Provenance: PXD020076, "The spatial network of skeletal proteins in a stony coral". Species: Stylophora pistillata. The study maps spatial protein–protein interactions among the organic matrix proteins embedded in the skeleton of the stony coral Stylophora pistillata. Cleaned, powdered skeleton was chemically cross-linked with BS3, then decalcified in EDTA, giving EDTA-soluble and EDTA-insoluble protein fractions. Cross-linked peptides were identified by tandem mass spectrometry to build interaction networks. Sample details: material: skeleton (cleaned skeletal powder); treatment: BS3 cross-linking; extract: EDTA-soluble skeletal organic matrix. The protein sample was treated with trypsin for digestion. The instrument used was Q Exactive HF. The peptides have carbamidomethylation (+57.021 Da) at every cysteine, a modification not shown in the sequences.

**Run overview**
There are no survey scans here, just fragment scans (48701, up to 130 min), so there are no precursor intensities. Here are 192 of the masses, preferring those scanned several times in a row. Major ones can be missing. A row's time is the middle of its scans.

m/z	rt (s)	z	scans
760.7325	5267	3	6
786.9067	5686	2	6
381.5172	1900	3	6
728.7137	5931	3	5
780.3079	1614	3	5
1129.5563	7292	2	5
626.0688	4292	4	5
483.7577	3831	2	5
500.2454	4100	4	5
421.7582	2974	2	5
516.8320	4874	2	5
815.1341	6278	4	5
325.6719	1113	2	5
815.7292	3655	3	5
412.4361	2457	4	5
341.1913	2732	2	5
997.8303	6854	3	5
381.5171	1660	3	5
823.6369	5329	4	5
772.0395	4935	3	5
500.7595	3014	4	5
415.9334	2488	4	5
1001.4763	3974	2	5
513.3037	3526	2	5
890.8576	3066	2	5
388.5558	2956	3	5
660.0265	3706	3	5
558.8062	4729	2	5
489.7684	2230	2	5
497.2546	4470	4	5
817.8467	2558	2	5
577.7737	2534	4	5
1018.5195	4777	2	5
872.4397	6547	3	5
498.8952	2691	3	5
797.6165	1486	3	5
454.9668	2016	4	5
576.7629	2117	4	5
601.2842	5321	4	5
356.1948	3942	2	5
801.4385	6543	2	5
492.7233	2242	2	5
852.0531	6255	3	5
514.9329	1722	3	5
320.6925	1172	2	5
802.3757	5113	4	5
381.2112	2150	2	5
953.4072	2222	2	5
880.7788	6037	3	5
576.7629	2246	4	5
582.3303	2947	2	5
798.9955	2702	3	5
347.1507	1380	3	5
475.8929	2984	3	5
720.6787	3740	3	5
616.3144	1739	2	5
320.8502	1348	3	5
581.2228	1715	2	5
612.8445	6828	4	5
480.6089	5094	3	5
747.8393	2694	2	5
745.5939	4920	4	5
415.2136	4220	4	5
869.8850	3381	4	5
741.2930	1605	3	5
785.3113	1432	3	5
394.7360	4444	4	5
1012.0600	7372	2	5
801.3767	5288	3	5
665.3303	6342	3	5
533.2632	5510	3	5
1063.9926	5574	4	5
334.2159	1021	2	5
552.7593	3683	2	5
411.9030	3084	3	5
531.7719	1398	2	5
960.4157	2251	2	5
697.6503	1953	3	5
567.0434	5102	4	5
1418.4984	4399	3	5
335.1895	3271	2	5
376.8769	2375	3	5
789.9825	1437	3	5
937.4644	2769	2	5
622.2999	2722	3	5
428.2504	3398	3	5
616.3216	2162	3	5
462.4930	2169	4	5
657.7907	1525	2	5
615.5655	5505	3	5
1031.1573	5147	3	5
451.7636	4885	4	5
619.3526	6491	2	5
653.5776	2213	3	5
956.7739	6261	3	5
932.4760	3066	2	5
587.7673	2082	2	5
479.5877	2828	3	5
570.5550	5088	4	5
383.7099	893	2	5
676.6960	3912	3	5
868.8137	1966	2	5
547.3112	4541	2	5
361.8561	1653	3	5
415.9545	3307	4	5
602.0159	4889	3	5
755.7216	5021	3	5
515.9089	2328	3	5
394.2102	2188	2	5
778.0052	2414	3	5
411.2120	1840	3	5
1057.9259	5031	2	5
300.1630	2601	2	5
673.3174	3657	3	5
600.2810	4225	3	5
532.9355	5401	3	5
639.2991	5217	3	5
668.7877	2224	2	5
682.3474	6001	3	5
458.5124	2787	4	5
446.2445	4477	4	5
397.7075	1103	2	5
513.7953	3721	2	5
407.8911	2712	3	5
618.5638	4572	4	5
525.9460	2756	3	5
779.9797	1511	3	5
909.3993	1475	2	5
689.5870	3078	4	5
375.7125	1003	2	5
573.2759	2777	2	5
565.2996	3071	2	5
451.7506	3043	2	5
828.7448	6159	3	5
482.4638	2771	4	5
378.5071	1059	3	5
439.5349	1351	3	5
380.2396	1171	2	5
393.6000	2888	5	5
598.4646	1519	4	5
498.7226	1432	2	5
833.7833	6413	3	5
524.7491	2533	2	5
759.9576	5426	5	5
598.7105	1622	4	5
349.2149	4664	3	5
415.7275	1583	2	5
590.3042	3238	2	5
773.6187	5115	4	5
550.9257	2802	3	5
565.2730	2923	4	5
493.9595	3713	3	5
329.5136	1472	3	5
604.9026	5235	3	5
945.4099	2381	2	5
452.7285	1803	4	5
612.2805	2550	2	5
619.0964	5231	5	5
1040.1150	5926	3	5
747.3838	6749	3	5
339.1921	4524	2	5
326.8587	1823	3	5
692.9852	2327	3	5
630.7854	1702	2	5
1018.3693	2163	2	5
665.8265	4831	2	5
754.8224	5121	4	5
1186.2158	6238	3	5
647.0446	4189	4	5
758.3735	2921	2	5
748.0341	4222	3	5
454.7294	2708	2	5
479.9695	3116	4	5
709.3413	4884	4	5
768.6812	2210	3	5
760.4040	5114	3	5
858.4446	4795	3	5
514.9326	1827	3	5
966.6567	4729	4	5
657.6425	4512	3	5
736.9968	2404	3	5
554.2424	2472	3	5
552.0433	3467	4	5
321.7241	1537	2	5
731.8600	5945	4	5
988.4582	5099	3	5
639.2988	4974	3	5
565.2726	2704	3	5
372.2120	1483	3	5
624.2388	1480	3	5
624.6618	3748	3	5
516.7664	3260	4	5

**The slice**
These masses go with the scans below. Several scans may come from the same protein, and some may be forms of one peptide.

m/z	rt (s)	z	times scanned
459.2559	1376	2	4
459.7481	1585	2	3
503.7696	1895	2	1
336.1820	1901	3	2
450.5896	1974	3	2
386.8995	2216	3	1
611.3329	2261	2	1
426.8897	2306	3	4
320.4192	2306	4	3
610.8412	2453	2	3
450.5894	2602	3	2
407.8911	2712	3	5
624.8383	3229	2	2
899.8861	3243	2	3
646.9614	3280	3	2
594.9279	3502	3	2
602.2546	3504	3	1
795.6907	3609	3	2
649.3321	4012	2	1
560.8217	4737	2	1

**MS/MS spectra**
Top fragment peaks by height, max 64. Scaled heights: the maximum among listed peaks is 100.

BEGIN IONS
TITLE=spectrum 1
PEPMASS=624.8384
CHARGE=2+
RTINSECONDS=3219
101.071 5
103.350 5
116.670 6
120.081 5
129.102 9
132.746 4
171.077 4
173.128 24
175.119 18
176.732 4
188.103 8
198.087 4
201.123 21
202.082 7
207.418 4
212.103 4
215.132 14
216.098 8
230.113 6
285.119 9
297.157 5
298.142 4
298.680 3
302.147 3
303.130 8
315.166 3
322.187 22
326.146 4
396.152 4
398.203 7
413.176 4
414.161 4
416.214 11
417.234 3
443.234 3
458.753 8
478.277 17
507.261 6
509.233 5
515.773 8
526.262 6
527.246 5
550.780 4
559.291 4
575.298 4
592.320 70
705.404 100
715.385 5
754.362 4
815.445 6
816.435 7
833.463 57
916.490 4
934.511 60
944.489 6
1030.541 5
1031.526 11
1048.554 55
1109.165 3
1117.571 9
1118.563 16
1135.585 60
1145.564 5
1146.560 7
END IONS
Peak labels:
  101.071 Imm-Q
  120.081 Imm-F
  173.128 a2
  175.119 y1
  188.103 NT-CO internal
  198.087 NT-H2O internal
  201.123 b2
  202.082 SN internal
  212.103 TQ-H2O internal
  216.098 NT internal
  230.113 TQ internal
  285.119 SNT-H2O internal
  297.157 b3-H2O
  298.142 b3-NH3
  303.130 SNT internal
  315.166 b3
  322.187 y2
  398.203 b4-H2O
  416.214 b4
  417.234 y6^2
  458.753 y7-H2O^2
  478.277 y3
  515.773 y8-H2O^2
  526.262 b5-H2O
  527.246 b5-NH3
  559.291 y9-H2O^2
  575.298 y4-NH3
  592.320 y4
  705.404 y5
  816.435 y6-NH3
  833.463 y6
  934.511 y7
  1030.541 y8-H2O
  1031.526 y8-NH3
  1048.554 y8
  1117.571 y9-H2O
  1118.563 y9-NH3
  1135.585 y9
ID: ISNTQLNK[+27.9949]FR, probability 90%
Source protein: Mucin-4 (MUC4, A0A2B4RR96)

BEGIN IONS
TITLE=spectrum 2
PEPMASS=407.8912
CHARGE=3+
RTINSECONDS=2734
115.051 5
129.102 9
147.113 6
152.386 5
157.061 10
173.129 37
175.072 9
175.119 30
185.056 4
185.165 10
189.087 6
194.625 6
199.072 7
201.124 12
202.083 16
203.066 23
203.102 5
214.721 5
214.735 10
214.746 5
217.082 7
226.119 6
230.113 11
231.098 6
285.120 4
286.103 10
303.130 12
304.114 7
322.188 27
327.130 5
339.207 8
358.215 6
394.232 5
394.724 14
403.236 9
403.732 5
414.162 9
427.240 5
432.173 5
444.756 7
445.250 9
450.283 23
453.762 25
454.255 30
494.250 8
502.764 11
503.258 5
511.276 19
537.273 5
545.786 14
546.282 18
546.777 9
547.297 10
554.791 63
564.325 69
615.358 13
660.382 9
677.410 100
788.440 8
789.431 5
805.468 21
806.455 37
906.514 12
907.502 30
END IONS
Compared with scan 1, the neutral mass is about 27.01 Da lighter. The peaks in common include scan 1's b2, y1 and y2. Shifted by that mass, divided by the ion's charge: that scan's y6 to 806.455, y6^2 to 403.732, y7 to 907.502.
Peak labels:
  173.129 a2
  175.119 y1
  201.124 b2
  202.083 SN internal
  203.102 TQ[+0.9840]-CO internal
  231.098 TQ[+0.9840] internal
  285.120 SNT-H2O internal
  303.130 SNT internal
  322.188 y2
  339.207 y5^2
  403.732 y6^2
  432.173 SNTQ[+0.9840] internal
  445.250 y7-H2O^2
  450.283 y3
  454.255 y7^2
  502.764 y8-NH3^2
  511.276 y8^2
  545.786 y9-H2O^2
  546.282 y9-NH3^2
  547.297 y4-NH3
  554.791 y9^2
  564.325 y4
  660.382 y5-NH3
  677.410 y5
  789.431 y6-NH3
  806.455 y6
  907.502 y7
ID: ISNTQ[+0.9840]LNKFR, probability 70%; alternatively ISN[+0.9840]TQLNKFR, probability 30%
The fragments leave the site open.
Source protein: Mucin-4 (MUC4, A0A2B4RR96)

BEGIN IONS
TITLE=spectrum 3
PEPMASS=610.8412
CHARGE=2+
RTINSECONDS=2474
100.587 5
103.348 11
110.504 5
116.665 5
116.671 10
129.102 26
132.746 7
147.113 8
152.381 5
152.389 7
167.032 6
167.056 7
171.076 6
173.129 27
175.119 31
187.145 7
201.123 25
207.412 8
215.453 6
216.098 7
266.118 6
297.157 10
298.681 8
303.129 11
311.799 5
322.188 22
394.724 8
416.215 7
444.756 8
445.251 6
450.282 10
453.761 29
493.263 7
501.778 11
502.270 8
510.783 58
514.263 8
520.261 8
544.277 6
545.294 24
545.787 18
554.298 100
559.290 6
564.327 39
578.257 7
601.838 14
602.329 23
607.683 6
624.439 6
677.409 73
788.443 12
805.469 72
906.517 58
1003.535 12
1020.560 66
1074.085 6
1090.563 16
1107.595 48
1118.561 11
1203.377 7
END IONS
Against scan 1, the neutral mass is about 27.99 Da lighter. Recurring here: scan 1's b2, b4, y1 and y2. Shifted by that mass: scan 1's y3 to 450.282, y4 to 564.327, y5 to 677.409, y6 to 805.469, y7 to 906.517.
Peak labels:
  173.129 a2
  175.119 y1
  201.123 b2
  216.098 NT internal
  297.157 b3-H2O
  303.129 SNT internal
  322.188 y2
  394.724 y6-NH3^2
  416.215 b4
  444.756 y7-H2O^2
  445.251 y7-NH3^2
  450.282 y3
  453.761 y7^2
  501.778 y8-H2O^2
  502.270 y8-NH3^2
  510.783 y8^2
  544.277 b5
  545.294 y9-H2O^2
  545.787 y9-NH3^2
  554.298 y9^2
  564.327 y4
  601.838 parent-H2O^2
  602.329 parent-NH3^2
  677.409 y5
  788.443 y6-NH3
  805.469 y6
  906.517 y7
  1003.535 y8-NH3
  1020.560 y8
  1090.563 y9-NH3
  1107.595 y9
ID: ISNTQLNKFR, probability 99%
Source protein: Mucin-4 (MUC4, A0A2B4RR96)

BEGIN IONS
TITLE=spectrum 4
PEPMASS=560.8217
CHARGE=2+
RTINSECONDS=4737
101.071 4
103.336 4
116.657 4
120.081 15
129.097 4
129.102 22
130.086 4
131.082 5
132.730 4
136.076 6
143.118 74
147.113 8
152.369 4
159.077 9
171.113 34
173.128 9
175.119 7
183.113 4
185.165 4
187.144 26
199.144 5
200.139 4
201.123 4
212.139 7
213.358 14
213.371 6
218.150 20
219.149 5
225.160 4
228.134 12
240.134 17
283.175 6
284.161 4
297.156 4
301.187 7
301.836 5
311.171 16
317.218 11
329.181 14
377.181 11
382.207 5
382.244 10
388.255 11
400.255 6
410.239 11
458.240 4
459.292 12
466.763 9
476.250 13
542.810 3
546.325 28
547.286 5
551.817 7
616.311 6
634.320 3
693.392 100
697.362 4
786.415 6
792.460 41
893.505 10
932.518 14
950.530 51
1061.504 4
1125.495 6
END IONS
Peak labels:
  120.081 Imm-F
  129.102 y1-H2O
  130.086 y1-NH3
  131.082 GT-CO internal
  143.118 a2
  147.113 y1
  159.077 GT internal
  171.113 b2
  200.139 a3
  201.123 y2-NH3
  218.150 y2
  228.134 b3
  301.187 a4
  311.171 b4-H2O
  317.218 y3
  329.181 b4
  377.181 FSAA internal
  388.255 y4
  410.239 b5-H2O
  459.292 y5
  466.763 y10-H2O^2
  546.325 y6
  551.817 parent-H2O^2
  693.392 y7
  786.415 b9-H2O
  792.460 y8
  893.505 y9
  932.518 y10-H2O
  950.530 y10
ID: GLGTVFSAAVAK, probability 99%
Source protein: Mucin-4 (MUC4, A0A2B4RR96)

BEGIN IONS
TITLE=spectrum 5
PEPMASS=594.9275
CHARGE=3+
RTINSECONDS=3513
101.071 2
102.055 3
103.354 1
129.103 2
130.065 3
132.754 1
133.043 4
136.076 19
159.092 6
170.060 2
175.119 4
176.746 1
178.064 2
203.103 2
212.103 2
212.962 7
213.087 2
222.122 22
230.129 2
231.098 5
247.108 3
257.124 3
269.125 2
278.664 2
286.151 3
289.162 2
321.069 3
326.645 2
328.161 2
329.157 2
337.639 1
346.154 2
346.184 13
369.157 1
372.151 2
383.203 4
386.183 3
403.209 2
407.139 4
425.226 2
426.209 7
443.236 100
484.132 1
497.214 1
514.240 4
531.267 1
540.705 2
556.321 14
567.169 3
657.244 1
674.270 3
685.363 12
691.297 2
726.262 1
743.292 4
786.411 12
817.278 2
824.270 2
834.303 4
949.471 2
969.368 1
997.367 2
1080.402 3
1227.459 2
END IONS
Peak labels:
  101.071 Imm-Q
  102.055 Imm-E
  133.043 Imm-C(cam)
  136.076 Imm-Y
  159.092 Imm-W
  175.119 y1
  203.103 TE-CO internal
  212.103 PGG internal
  213.087 TE-H2O internal
  222.122 y5^2
  230.129 a2
  231.098 TE internal
  257.124 QQ internal
  269.125 PGGG internal
  278.664 y6^2
  289.162 y3
  321.069 CC internal
  328.161 AQQ internal
  329.157 y4-NH3
  346.184 y4
  369.157 b3-NH3
  386.183 b3
  426.209 y5-NH3
  443.236 y5
  484.132 CCY internal
  497.214 b4-NH3
  514.240 b4
  556.321 y6
  657.244 b5-NH3
  674.270 b5
  685.363 y7
  786.411 y8
  817.278 b6-NH3
  834.303 b6
  949.471 y9
  969.368 a7
  997.367 b7
  1080.402 b8-H2O
  1227.459 b9
ID: WAQQCCYTEIPGGGR, probability 99%
Source protein: Mucin-4 (MUC4, A0A2B4RR96)

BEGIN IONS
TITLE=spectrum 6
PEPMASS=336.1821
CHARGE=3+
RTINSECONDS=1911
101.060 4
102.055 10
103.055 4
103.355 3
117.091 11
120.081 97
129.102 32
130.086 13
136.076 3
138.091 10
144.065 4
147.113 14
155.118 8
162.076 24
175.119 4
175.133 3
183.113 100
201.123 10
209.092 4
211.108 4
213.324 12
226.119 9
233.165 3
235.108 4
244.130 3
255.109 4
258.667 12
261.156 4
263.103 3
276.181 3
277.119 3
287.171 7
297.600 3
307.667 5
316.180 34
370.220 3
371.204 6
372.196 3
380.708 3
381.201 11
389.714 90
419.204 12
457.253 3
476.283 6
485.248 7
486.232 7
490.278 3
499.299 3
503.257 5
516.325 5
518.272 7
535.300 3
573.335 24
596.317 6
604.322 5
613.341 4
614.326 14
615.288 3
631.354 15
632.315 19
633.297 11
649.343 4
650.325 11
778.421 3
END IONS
Peak labels:
  102.055 a1
  120.081 Imm-F
  129.102 y1-H2O
  130.086 y1-NH3
  147.113 y1
  201.123 a2
  211.108 b2-H2O
  235.108 FD-CO internal
  244.130 y2-NH3
  258.667 y4^2
  261.156 y2
  263.103 FD internal
  307.667 y5-NH3^2
  316.180 y5^2
  370.220 RVN internal
  371.204 DRV internal
  380.708 y6-H2O^2
  381.201 y6-NH3^2
  389.714 y6^2
  419.204 FDR internal
  485.248 DRVN internal
  499.299 y4-NH3
  516.325 y4
  518.272 VFDR internal
  613.341 y5-H2O
  614.326 y5-NH3
  631.354 y5
  778.421 y6
ID: EVFDRVNK, probability 99%
Source protein: Mucin-4 (MUC4, A0A2B4RR96)

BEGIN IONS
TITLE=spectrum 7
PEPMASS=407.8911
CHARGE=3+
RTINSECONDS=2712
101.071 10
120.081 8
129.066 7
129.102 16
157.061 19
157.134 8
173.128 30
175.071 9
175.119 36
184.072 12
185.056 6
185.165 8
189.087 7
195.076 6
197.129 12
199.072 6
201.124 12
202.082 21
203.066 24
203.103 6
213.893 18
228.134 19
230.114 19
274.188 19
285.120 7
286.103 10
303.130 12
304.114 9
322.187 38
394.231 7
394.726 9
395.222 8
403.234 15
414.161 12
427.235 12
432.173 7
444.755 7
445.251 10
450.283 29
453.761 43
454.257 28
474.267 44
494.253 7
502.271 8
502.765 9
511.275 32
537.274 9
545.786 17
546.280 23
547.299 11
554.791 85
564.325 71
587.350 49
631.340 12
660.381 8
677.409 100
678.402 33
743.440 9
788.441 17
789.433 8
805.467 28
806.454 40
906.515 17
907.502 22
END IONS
Relative to scan 3, the neutral mass is about 0.98 Da heavier. Recurring here: that scan's y1, y2, y3, y4, y5, y6, y7 and y7^2. Shifted by that mass, divided by the ion's charge: that scan's y8^2 to 511.275, y9^2 to 554.791.
Peak labels:
  101.071 Imm-Q
  120.081 Imm-F
  173.128 a2
  175.071 SN[+0.9840]-CO internal
  175.119 y1
  185.056 SN[+0.9840]-H2O internal
  201.124 b2
  203.066 SN[+0.9840] internal
  228.134 LN internal
  230.114 TQ internal
  286.103 SN[+0.9840]T-H2O internal
  304.114 SN[+0.9840]T internal
  322.187 y2
  394.726 y6-NH3^2
  403.234 y6^2
  432.173 SN[+0.9840]TQ internal
  444.755 y7-H2O^2
  445.251 y7-NH3^2
  450.283 y3
  453.761 y7^2
  502.271 y8-H2O^2
  502.765 y8-NH3^2
  511.275 y8^2
  545.786 y9-H2O^2
  546.280 y9-NH3^2
  547.299 y4-NH3
  554.791 y9^2
  564.325 y4
  660.381 y5-NH3
  677.409 y5
  788.441 y6-NH3
  805.467 y6
  906.515 y7
ID: ISN[+0.9840]TQLNKFR, probability 95%
Source protein: Mucin-4 (MUC4, A0A2B4RR96)

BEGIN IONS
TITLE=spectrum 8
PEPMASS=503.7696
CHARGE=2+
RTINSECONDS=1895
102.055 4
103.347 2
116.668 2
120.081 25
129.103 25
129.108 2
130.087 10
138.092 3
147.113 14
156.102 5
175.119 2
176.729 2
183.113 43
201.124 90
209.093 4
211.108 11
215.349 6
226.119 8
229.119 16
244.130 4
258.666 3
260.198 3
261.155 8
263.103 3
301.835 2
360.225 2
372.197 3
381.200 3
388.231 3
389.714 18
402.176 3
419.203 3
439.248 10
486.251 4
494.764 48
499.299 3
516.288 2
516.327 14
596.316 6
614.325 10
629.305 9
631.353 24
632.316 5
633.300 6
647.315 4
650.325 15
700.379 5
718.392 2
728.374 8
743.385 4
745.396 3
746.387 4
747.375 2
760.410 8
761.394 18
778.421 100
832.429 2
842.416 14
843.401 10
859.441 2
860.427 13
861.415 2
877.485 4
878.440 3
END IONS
The same neutral mass as scan 6, in a different charge state and at about the same time. Shared peaks include scan 6's y1, y2, y4, y4^2, y5, y6 and y6^2.
Peak labels:
  102.055 a1
  120.081 Imm-F
  129.103 y1-H2O
  130.087 y1-NH3
  147.113 y1
  201.124 a2
  211.108 b2-H2O
  229.119 b2
  244.130 y2-NH3
  258.666 y4^2
  261.155 y2
  263.103 FD internal
  360.225 y3
  381.200 y6-NH3^2
  389.714 y6^2
  419.203 FDR internal
  439.248 y7^2
  494.764 parent-H2O^2
  499.299 y4-NH3
  516.327 y4
  614.325 y5-NH3
  629.305 b5-H2O
  631.353 y5
  647.315 b5
  718.392 a6
  728.374 b6-H2O
  746.387 b6
  760.410 y6-H2O
  761.394 y6-NH3
  778.421 y6
  832.429 a7
  842.416 b7-H2O
  843.401 b7-NH3
  860.427 b7
  877.485 y7
ID: EVFDRVNK, probability 99%
Source protein: Mucin-4 (MUC4, A0A2B4RR96)

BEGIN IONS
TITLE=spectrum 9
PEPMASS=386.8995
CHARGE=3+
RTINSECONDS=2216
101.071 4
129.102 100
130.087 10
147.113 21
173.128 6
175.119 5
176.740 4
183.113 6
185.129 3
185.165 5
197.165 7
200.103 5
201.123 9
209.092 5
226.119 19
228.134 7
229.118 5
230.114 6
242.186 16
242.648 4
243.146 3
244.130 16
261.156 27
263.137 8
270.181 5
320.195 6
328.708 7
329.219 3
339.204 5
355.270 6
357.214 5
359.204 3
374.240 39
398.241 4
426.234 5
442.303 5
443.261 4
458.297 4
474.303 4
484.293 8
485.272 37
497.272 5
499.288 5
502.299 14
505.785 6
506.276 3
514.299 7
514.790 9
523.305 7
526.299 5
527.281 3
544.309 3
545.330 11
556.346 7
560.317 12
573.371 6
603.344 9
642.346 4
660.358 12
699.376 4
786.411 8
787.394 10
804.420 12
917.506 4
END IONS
Peak labels:
  101.071 Imm-Q
  129.102 y1-H2O
  130.087 y1-NH3
  147.113 y1
  173.128 IS-CO internal
  183.113 IS-H2O internal
  201.123 IS internal
  228.134 LN internal
  230.114 TQ internal
  242.186 b2
  243.146 y2-H2O
  244.130 y2-NH3
  261.156 y2
  320.195 b6-H2O^2
  355.270 b3
  357.214 y3-NH3
  374.240 y3
  442.303 b4
  485.272 y4-NH3
  502.299 y4
  556.346 b5
  603.344 y5
  699.376 y6-H2O
  786.411 y7-H2O
  787.394 y7-NH3
  804.420 y7
  917.506 y8
ID: VK[+14.0157]ISNTQLNK, probability 80%
Source protein: Mucin-4 (MUC4, A0A2B4RR96), if the peptide is right

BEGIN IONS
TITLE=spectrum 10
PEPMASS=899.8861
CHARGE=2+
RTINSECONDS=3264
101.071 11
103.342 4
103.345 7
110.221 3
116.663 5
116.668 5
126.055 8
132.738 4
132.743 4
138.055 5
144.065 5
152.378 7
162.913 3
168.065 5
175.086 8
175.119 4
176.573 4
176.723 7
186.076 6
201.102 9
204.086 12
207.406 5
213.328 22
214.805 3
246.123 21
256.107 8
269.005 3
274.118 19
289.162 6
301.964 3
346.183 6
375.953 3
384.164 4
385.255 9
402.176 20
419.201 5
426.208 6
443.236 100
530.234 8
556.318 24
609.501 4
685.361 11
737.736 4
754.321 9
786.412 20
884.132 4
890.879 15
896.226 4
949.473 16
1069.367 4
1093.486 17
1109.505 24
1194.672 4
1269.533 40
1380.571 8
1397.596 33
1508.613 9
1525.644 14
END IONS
Compared with scan 5, this peptide measures about 16.00 Da heavier. The peaks in common include that scan's y1, y3, y4, y5, y6, y7, y8 and y9. Shifted by that mass: that scan's b3 to 402.176, b4 to 530.234.
Peak labels:
  101.071 Imm-Q
  175.086 a1
  175.119 y1
  246.123 a2
  256.107 b2-H2O
  274.118 b2
  289.162 y3
  346.183 y4
  384.164 b3-H2O
  402.176 b3
  426.208 y5-NH3
  443.236 y5
  530.234 b4
  556.318 y6
  685.361 y7
  754.321 y13-H2O^2
  786.412 y8
  890.879 parent-H2O^2
  949.473 y9
  1109.505 y10
  1269.533 y11
  1380.571 y12-NH3
  1397.596 y12
  1508.613 y13-NH3
  1525.644 y13
ID: W[+15.9949]AQQCCYTEIPGGGR, probability 75%
Source protein: Mucin-4 (MUC4, A0A2B4RR96), if the peptide is right

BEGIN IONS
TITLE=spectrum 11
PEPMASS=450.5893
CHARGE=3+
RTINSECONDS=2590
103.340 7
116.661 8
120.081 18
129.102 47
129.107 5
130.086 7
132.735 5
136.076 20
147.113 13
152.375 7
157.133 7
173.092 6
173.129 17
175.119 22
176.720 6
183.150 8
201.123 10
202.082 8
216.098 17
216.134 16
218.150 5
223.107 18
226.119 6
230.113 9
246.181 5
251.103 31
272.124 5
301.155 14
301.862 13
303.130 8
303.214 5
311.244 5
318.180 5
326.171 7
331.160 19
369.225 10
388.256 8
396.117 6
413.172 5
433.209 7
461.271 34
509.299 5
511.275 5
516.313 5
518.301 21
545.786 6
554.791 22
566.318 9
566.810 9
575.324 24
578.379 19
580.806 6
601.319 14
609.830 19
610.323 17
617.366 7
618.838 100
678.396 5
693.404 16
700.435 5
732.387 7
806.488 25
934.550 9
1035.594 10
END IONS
Relative to scan 7, this peptide measures about 128.09 Da heavier. The peaks in common include that scan's b2. Shifted by that mass, divided by the ion's charge: that scan's y1 to 303.214 (y2 here), y3 to 578.379 (y4 here), y8^2 to 575.324 (y9^2 here), y9^2 to 618.838 (y10^2 here).
Peak labels:
  120.081 Imm-F
  129.102 y1-H2O
  130.086 y1-NH3
  147.113 y1
  173.129 a2
  201.123 b2
  202.082 SN internal
  216.098 NT internal
  230.113 TQ internal
  303.130 SNT internal
  303.214 y2
  509.299 y8-H2O^2
  518.301 y8^2
  566.318 y9-H2O^2
  566.810 y9-NH3^2
  575.324 y9^2
  578.379 y4
  609.830 y10-H2O^2
  610.323 y10-NH3^2
  618.838 y10^2
  693.404 y5
  806.488 y6
  934.550 y7
  1035.594 y8
ID: ISNTQLN[+0.9840]KFRK, probability 99%
Source protein: Mucin-4 (MUC4, A0A2B4RR96)

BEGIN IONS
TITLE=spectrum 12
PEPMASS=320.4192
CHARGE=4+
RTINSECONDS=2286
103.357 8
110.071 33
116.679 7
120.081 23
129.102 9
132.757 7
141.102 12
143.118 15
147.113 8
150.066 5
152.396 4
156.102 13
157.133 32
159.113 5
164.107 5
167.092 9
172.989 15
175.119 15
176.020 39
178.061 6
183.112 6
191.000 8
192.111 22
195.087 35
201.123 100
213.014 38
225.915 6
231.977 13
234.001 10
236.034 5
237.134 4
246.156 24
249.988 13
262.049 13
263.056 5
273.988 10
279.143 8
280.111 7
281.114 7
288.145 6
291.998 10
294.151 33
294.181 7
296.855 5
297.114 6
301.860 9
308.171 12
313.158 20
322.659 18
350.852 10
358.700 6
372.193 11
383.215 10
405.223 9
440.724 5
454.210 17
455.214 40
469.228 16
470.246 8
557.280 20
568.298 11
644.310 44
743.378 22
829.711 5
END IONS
Peak labels:
  110.071 Imm-H
  167.092 GH-CO internal
  175.119 y1
  192.111 y3^2
  195.087 GH internal
  201.123 a2
  237.134 HV internal
  246.156 y2
  279.143 y5^2
  294.151 y8^3
  308.171 LGH internal
  313.158 y9^3
  322.659 y6^2
  350.852 y10^3
  372.193 y7^2
  383.215 y3
  440.724 y8^2
  469.228 y9^2
  470.246 y4
  557.280 y5
  644.310 y6
  743.378 y7
ID: DILGHVSSSHAR, probability 99%
Source protein: Mucin-4 (MUC4, A0A2B4RR96)

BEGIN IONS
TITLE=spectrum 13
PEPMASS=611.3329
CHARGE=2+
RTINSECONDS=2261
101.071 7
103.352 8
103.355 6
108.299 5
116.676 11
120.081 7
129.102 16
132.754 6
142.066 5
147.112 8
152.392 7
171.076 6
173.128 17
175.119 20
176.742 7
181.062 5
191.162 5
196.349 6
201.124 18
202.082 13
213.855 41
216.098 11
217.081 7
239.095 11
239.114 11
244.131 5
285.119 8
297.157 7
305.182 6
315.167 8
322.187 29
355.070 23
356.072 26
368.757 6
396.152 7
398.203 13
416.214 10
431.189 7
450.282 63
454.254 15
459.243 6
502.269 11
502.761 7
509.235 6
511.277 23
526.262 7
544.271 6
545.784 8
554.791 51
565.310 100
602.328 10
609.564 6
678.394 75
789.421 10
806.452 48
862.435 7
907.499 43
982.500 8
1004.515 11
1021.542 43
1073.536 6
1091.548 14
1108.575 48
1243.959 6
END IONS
Same neutral mass as scan 7, in a different charge state, but 8 min earlier. A modification may sit on another residue here, which would move the fragments between the two sites. Shared peaks include scan 7's b2, y1, y2, y3, y8^2 and y9^2.
Peak labels:
  101.071 Imm-Q
  120.081 Imm-F
  173.128 a2
  175.119 y1
  201.124 b2
  202.082 SN internal
  216.098 NT internal
  244.131 N[+0.9840]K internal
  297.157 b3-H2O
  315.167 b3
  322.187 y2
  398.203 b4-H2O
  416.214 b4
  431.189 SNTQ internal
  450.282 y3
  454.254 y7^2
  502.269 y8-H2O^2
  502.761 y8-NH3^2
  511.277 y8^2
  526.262 b5-H2O
  544.271 b5
  545.784 y9-H2O^2
  554.791 y9^2
  565.310 y4
  602.328 parent-H2O^2
  678.394 y5
  789.421 y6-NH3
  806.452 y6
  907.499 y7
  1004.515 y8-NH3
  1021.542 y8
  1091.548 y9-NH3
  1108.575 y9
ID: ISNTQLN[+0.9840]KFR, probability 99%
Source protein: Mucin-4 (MUC4, A0A2B4RR96)

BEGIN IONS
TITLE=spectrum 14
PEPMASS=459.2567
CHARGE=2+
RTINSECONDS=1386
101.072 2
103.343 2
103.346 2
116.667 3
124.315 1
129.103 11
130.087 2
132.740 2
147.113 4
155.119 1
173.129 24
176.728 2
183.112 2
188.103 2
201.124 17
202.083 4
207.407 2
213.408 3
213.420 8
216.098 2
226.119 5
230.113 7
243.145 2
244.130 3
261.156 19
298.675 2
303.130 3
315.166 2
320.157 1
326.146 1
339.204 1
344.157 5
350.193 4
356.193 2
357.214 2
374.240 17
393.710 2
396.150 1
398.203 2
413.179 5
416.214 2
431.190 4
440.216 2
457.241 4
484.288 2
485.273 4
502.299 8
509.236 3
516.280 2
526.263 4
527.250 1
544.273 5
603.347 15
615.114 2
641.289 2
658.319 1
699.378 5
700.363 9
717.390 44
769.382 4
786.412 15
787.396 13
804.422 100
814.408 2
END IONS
Compared with scan 3, the neutral mass is about 303.17 Da lighter. Recurring here: that scan's b2, b4 and b5. Shifted by that mass: scan 3's y3 to 147.113 (y1 here), y4 to 261.156 (y2 here), y5 to 374.240 (y3 here), y6 to 502.299 (y4 here), y7 to 603.347 (y5 here).
Peak labels:
  101.072 Imm-Q
  129.103 y1-H2O
  130.087 y1-NH3
  147.113 y1
  173.129 a2
  183.112 b2-H2O
  188.103 NT-CO internal
  201.124 b2
  202.083 SN internal
  216.098 NT internal
  230.113 TQ internal
  243.145 y2-H2O
  244.130 y2-NH3
  261.156 y2
  303.130 SNT internal
  315.166 b3
  326.146 NTQ-H2O internal
  344.157 NTQ internal
  350.193 y6-H2O^2
  356.193 QLN internal
  357.214 y3-NH3
  374.240 y3
  393.710 y7-H2O^2
  398.203 b4-H2O
  416.214 b4
  431.190 SNTQ internal
  457.241 NTQL internal
  484.288 y4-H2O
  485.273 y4-NH3
  502.299 y4
  516.280 a5
  526.263 b5-H2O
  527.250 b5-NH3
  544.273 b5
  603.347 y5
  699.378 y6-H2O
  700.363 y6-NH3
  717.390 y6
  786.412 y7-H2O
  787.396 y7-NH3
  804.422 y7
ID: ISNTQLNK, probability 99%
Source protein: Mucin-4 (MUC4, A0A2B4RR96)

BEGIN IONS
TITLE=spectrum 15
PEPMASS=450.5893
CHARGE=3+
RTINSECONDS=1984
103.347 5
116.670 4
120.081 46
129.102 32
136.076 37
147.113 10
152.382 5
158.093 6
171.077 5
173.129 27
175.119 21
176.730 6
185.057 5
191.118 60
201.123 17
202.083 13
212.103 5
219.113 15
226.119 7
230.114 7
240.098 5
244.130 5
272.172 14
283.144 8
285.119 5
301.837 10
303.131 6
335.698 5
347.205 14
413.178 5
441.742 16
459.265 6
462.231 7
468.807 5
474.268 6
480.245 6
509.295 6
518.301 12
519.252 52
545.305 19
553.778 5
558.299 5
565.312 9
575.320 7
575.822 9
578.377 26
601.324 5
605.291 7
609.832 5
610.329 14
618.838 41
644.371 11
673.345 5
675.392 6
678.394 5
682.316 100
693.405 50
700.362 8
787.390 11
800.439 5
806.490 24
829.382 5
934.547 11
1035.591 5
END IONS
The same precursor as scan 11, but 10 min earlier. Recurring here: that scan's y4, y5, y6, y7, y8, y8^2, y9^2 and y10^2.
Peak labels:
  120.081 Imm-F
  129.102 y1-H2O
  147.113 y1
  173.129 a2
  201.123 b2
  285.119 SNT-H2O internal
  303.131 SNT internal
  347.205 y5^2
  441.742 b8-H2O^2
  459.265 y7-NH3^2
  509.295 y8-H2O^2
  518.301 y8^2
  575.320 y9^2
  575.822 y9^2 13C
  578.377 y4
  609.832 y10-H2O^2
  610.329 y10-NH3^2
  618.838 y10^2
  693.405 y5
  806.490 y6
  934.547 y7
  1035.591 y8
ID: ISNTQLN[+0.9840]KFRK, probability 99%
Source protein: Mucin-4 (MUC4, A0A2B4RR96)

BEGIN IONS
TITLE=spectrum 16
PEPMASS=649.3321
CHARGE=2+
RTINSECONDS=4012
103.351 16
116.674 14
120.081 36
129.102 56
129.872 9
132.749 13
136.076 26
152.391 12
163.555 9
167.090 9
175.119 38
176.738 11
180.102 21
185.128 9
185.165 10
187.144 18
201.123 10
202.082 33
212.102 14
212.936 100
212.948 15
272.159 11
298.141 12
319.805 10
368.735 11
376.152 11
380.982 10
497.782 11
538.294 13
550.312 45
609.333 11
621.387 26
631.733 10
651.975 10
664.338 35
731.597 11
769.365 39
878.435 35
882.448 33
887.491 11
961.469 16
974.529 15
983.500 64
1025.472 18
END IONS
Peak labels:
  136.076 Imm-Y
  175.119 y1
  202.082 b2
  298.141 b3-NH3
  538.294 y4
  609.333 y5
  769.365 y6
  882.448 y7
  983.500 y8
ID: SNLTLCAYTVR, probability 99%
Source protein: Mucin-4 (MUC4, A0A2B4RR96)

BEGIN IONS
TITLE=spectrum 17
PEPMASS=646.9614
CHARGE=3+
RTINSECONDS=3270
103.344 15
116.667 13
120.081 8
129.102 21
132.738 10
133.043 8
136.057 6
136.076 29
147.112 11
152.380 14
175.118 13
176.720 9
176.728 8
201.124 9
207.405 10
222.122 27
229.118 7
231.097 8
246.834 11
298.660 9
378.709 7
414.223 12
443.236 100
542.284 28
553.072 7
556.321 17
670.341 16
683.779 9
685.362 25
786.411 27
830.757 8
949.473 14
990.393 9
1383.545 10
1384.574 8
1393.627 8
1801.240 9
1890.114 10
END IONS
Against scan 5, this peptide measures about 156.10 Da heavier. Shared peaks include that scan's y1, y5, y5^2, y6, y7, y8 and y9. Shifted by that mass: scan 5's b3 to 542.284 (b4 here), b4 to 670.341 (b5 here), b6 to 990.393 (b7 here), b9 to 1383.545 (b10 here).
Peak labels:
  133.043 Imm-C(cam)
  136.076 Imm-Y
  175.118 y1
  222.122 y5^2
  231.097 TE internal
  414.223 b3
  443.236 y5
  542.284 b4
  556.321 y6
  670.341 b5
  685.362 y7
  786.411 y8
  949.473 y9
  990.393 b7
  1383.545 b10
ID: RWAQQCCYTEIPGGGR, probability 99%
Source protein: Mucin-4 (MUC4, A0A2B4RR96)

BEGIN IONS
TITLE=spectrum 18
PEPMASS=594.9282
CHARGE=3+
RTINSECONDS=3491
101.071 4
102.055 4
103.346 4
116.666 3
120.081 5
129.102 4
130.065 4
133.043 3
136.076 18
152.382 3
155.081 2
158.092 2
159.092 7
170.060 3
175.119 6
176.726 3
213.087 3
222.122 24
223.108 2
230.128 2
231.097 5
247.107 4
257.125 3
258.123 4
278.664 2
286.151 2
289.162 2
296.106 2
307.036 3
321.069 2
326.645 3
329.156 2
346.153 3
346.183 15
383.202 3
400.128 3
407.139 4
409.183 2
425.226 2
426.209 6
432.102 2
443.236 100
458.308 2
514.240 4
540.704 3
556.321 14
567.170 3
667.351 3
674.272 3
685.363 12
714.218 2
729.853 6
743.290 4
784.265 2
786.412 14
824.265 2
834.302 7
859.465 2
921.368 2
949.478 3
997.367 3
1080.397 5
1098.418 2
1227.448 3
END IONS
The same precursor as scan 5 and at about the same time. Recurring here: that scan's y4, y5, y5^2, y6, y6^2, y7, y8 and y9.
Peak labels:
  101.071 Imm-Q
  102.055 Imm-E
  133.043 Imm-C(cam)
  136.076 Imm-Y
  155.081 PG internal
  158.092 y1-NH3
  159.092 Imm-W
  175.119 y1
  213.087 TE-H2O internal
  222.122 y5^2
  230.128 a2
  231.097 TE internal
  257.125 QQ internal
  258.123 b2
  278.664 y6^2
  289.162 y3
  321.069 CC internal
  329.156 y4-NH3
  346.183 y4
  426.209 y5-NH3
  443.236 y5
  514.240 b4
  556.321 y6
  667.351 y7-H2O
  674.272 b5
  685.363 y7
  786.412 y8
  834.302 b6
  949.478 y9
  997.367 b7
  1080.397 b8-H2O
  1098.418 b8
  1227.448 b9
ID: WAQQCCYTEIPGGGR, probability 99%
Source protein: Mucin-4 (MUC4, A0A2B4RR96)

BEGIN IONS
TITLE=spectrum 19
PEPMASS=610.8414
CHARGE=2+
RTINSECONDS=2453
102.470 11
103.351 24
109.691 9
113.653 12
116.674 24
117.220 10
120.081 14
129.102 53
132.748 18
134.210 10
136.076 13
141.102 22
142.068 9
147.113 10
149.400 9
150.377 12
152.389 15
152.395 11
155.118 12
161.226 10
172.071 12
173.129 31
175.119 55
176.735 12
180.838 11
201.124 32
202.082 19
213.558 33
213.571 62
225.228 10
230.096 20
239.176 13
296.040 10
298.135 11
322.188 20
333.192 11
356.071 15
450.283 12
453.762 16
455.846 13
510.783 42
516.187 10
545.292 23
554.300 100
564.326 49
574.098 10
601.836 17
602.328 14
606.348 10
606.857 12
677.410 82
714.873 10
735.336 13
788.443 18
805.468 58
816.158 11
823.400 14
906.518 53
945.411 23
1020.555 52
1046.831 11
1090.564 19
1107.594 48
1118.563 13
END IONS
The same precursor as scan 3 and at about the same time. Shared peaks include scan 3's y5, y6, y7, y7^2, y8, y8^2, y9 and y9^2.
Peak labels:
  120.081 Imm-F
  173.129 a2
  175.119 y1
  201.124 b2
  202.082 SN internal
  322.188 y2
  450.283 y3
  453.762 y7^2
  510.783 y8^2
  545.292 y9-H2O^2
  554.300 y9^2
  564.326 y4
  601.836 parent-H2O^2
  602.328 parent-NH3^2
  677.410 y5
  788.443 y6-NH3
  805.468 y6
  906.518 y7
  1020.555 y8
  1090.564 y9-NH3
  1107.594 y9
ID: ISNTQLNKFR, probability 99%
Source protein: Mucin-4 (MUC4, A0A2B4RR96)

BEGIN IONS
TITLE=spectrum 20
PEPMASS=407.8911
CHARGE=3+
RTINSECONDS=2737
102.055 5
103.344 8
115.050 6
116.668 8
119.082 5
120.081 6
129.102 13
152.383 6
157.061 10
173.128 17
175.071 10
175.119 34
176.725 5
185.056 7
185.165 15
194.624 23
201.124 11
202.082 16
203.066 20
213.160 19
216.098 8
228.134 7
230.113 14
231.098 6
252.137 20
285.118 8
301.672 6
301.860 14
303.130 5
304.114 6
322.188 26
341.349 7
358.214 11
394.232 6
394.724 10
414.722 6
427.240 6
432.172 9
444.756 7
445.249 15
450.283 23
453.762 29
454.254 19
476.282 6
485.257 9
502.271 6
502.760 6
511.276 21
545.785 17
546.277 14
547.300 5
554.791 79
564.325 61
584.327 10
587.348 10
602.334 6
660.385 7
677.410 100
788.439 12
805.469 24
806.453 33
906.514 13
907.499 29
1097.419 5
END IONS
Same precursor as scan 7 and at about the same time. Recurring here: that scan's y3, y4, y5, y6, y7, y7^2, y8^2 and y9^2.
Peak labels:
  120.081 Imm-F
  173.128 a2
  175.071 SN[+0.9840]-CO internal
  175.119 y1
  185.056 SN[+0.9840]-H2O internal
  201.124 b2
  203.066 SN[+0.9840] internal
  228.134 LN internal
  230.113 TQ internal
  304.114 SN[+0.9840]T internal
  322.188 y2
  394.724 y6-NH3^2
  432.172 SN[+0.9840]TQ internal
  444.756 y7-H2O^2
  445.249 y7-NH3^2
  450.283 y3
  453.762 y7^2
  502.271 y8-H2O^2
  502.760 y8-NH3^2
  511.276 y8^2
  545.785 y9-H2O^2
  546.277 y9-NH3^2
  547.300 y4-NH3
  554.791 y9^2
  564.325 y4
  660.385 y5-NH3
  677.410 y5
  788.439 y6-NH3
  805.469 y6
  906.514 y7
ID: ISN[+0.9840]TQLNKFR, probability 80%; alternatively ISNTQ[+0.9840]LNKFR, probability 20%
The fragments leave the site open.
Source protein: Mucin-4 (MUC4, A0A2B4RR96)

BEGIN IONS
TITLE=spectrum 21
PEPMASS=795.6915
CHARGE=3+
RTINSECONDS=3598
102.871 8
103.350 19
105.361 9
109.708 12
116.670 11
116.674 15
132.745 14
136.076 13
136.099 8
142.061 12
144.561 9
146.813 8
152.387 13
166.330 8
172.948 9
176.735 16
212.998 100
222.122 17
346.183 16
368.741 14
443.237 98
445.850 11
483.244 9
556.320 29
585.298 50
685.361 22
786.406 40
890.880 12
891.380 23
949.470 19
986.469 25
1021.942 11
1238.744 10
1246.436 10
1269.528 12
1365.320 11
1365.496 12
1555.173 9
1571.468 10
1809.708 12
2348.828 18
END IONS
Peak labels:
  136.076 Imm-Y
  222.122 y5^2
  346.183 y4
  443.237 y5
  556.320 y6
  685.361 y7
  786.406 y8
  949.470 y9
  986.469 b8
  1269.528 y11
  1809.708 b14-H2O
ID: DLTN[+0.9840]RWAQQCCYTEIPGGGR with an M+2 precursor, probability 70%; alternatively DLTNRWAQ[+0.9840]QCCYTEIPGGGR with an M+2 precursor, probability 20%
Source protein: Mucin-4 (MUC4, A0A2B4RR96)

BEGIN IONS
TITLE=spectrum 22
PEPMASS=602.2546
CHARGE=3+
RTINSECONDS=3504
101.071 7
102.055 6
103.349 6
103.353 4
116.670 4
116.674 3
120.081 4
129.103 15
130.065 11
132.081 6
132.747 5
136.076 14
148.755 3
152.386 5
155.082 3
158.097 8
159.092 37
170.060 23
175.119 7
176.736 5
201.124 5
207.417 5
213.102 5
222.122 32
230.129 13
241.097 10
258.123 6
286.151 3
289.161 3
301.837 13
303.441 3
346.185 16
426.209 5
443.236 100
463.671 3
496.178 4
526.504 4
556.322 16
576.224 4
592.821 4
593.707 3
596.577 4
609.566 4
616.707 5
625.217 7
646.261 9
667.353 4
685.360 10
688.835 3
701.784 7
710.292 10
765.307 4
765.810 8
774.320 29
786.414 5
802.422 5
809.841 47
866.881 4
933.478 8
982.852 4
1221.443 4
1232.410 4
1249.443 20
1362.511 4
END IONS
Peak labels: no ion series assigned
ID: not identified

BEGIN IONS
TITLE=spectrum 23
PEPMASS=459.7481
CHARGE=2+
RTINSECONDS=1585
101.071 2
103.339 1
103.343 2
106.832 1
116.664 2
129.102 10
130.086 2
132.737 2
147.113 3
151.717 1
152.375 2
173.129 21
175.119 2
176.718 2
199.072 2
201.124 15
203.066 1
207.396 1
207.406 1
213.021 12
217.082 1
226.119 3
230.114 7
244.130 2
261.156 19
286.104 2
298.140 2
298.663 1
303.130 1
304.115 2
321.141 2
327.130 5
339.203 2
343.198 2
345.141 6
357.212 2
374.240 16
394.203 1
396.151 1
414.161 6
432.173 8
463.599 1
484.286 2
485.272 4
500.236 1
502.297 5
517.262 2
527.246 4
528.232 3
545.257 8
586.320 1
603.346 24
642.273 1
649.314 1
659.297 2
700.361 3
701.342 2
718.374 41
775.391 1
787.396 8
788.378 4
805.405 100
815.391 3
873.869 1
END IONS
Relative to scan 14, the neutral mass is about 0.98 Da heavier. The peaks in common include scan 14's b2, y1, y2, y3, y4 and y5. Shifted by that mass: that scan's b5 to 545.257, y6 to 718.374, y7 to 805.405.
Peak labels:
  101.071 Imm-Q
  129.102 y1-H2O
  130.086 y1-NH3
  147.113 y1
  173.129 a2
  199.072 N[+0.9840]T-H2O internal
  201.124 b2
  203.066 SN[+0.9840] internal
  217.082 N[+0.9840]T internal
  230.114 TQ internal
  244.130 y2-NH3
  261.156 y2
  286.104 SN[+0.9840]T-H2O internal
  298.140 b3-H2O
  304.115 SN[+0.9840]T internal
  327.130 N[+0.9840]TQ-H2O internal
  343.198 TQL internal
  345.141 N[+0.9840]TQ internal
  357.212 y3-NH3
  374.240 y3
  394.203 y7-H2O^2
  432.173 SN[+0.9840]TQ internal
  484.286 y4-H2O
  485.272 y4-NH3
  502.297 y4
  517.262 a5
  527.246 b5-H2O
  528.232 b5-NH3
  545.257 b5
  586.320 y5-NH3
  603.346 y5
  700.361 y6-H2O
  701.342 y6-NH3
  718.374 y6
  787.396 y7-H2O
  788.378 y7-NH3
  805.405 y7
ID: ISN[+0.9840]TQLNK, probability 99%
Source protein: Mucin-4 (MUC4, A0A2B4RR96)

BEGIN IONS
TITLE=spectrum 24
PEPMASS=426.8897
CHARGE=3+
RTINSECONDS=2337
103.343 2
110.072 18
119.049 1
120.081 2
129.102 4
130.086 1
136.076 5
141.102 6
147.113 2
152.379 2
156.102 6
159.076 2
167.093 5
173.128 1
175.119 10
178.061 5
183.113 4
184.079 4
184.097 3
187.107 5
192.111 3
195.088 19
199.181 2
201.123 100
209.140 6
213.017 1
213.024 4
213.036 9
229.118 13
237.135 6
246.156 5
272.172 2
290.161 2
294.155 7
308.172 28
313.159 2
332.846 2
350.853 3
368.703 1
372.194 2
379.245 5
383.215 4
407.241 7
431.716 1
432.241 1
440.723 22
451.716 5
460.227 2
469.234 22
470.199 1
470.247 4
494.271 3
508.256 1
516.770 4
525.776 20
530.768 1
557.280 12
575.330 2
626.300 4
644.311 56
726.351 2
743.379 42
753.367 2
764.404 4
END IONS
The same neutral mass as scan 12, at another charge. The peaks in common include scan 12's y5, y6, y7, y7^2, y8^2, y9^2, y9^3 and y10^3.
Peak labels:
  110.072 Imm-H
  167.093 GH-CO internal
  175.119 y1
  187.107 VS internal
  192.111 y3^2
  195.088 GH internal
  201.123 a2
  209.140 HV-CO internal
  229.118 b2
  237.135 HV internal
  246.156 y2
  294.155 GHV internal
  308.172 LGH internal
  313.159 y9^3
  350.853 y10^3
  372.194 y7^2
  383.215 y3
  407.241 LGHV internal
  431.716 y8-H2O^2
  440.723 y8^2
  460.227 y9-H2O^2
  469.234 y9^2
  470.247 y4
  508.256 b10-H2O^2
  516.770 y10-H2O^2
  525.776 y10^2
  557.280 y5
  626.300 y6-H2O
  644.311 y6
  726.351 y7-NH3
  743.379 y7
ID: DILGHVSSSHAR, probability 99%
Source protein: Mucin-4 (MUC4, A0A2B4RR96)

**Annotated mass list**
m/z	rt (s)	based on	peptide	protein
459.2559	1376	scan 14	ISNTQLNK	MUC4
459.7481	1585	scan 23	ISN[+0.9840]TQLNK	MUC4
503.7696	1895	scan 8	EVFDRVNK	MUC4
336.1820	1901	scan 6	EVFDRVNK	MUC4
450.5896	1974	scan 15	ISNTQLN[+0.9840]KFRK	MUC4
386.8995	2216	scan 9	VK[+14.0157]ISNTQLNK (uncertain)	MUC4, if the peptide is right
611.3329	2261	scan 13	ISNTQLN[+0.9840]KFR	MUC4
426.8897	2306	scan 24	DILGHVSSSHAR	MUC4
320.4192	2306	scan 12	DILGHVSSSHAR	MUC4
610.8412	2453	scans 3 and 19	ISNTQLNKFR	MUC4
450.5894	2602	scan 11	ISNTQLN[+0.9840]KFRK	MUC4
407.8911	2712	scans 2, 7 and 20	ISN[+0.9840]TQLNKFR	MUC4
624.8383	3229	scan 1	ISNTQLNK[+27.9949]FR	MUC4
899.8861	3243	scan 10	W[+15.9949]AQQCCYTEIPGGGR (uncertain)	MUC4, if the peptide is right
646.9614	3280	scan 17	RWAQQCCYTEIPGGGR	MUC4
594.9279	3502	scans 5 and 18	WAQQCCYTEIPGGGR	MUC4
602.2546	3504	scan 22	unlabelled	-
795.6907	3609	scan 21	DLTN[+0.9840]RWAQQCCYTEIPGGGR with an M+2 precursor (uncertain)	MUC4
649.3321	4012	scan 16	SNLTLCAYTVR	MUC4
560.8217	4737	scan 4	GLGTVFSAAVAK	MUC4

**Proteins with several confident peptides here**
- Scans 1, 2, 3, 4, 5, 6, 7, 8, 11, 12, 13, 14, 15, 16, 17, 18, 19, 20, 21, 23 and 24: 10 peptides of Mucin-4 (MUC4, A0A2B4RR96). These scans cover residues 2227-2246, 2328-2358, 2464-2475 and 3314-3324 of its 3579 residues. Scans 9 and 10 may belong here too.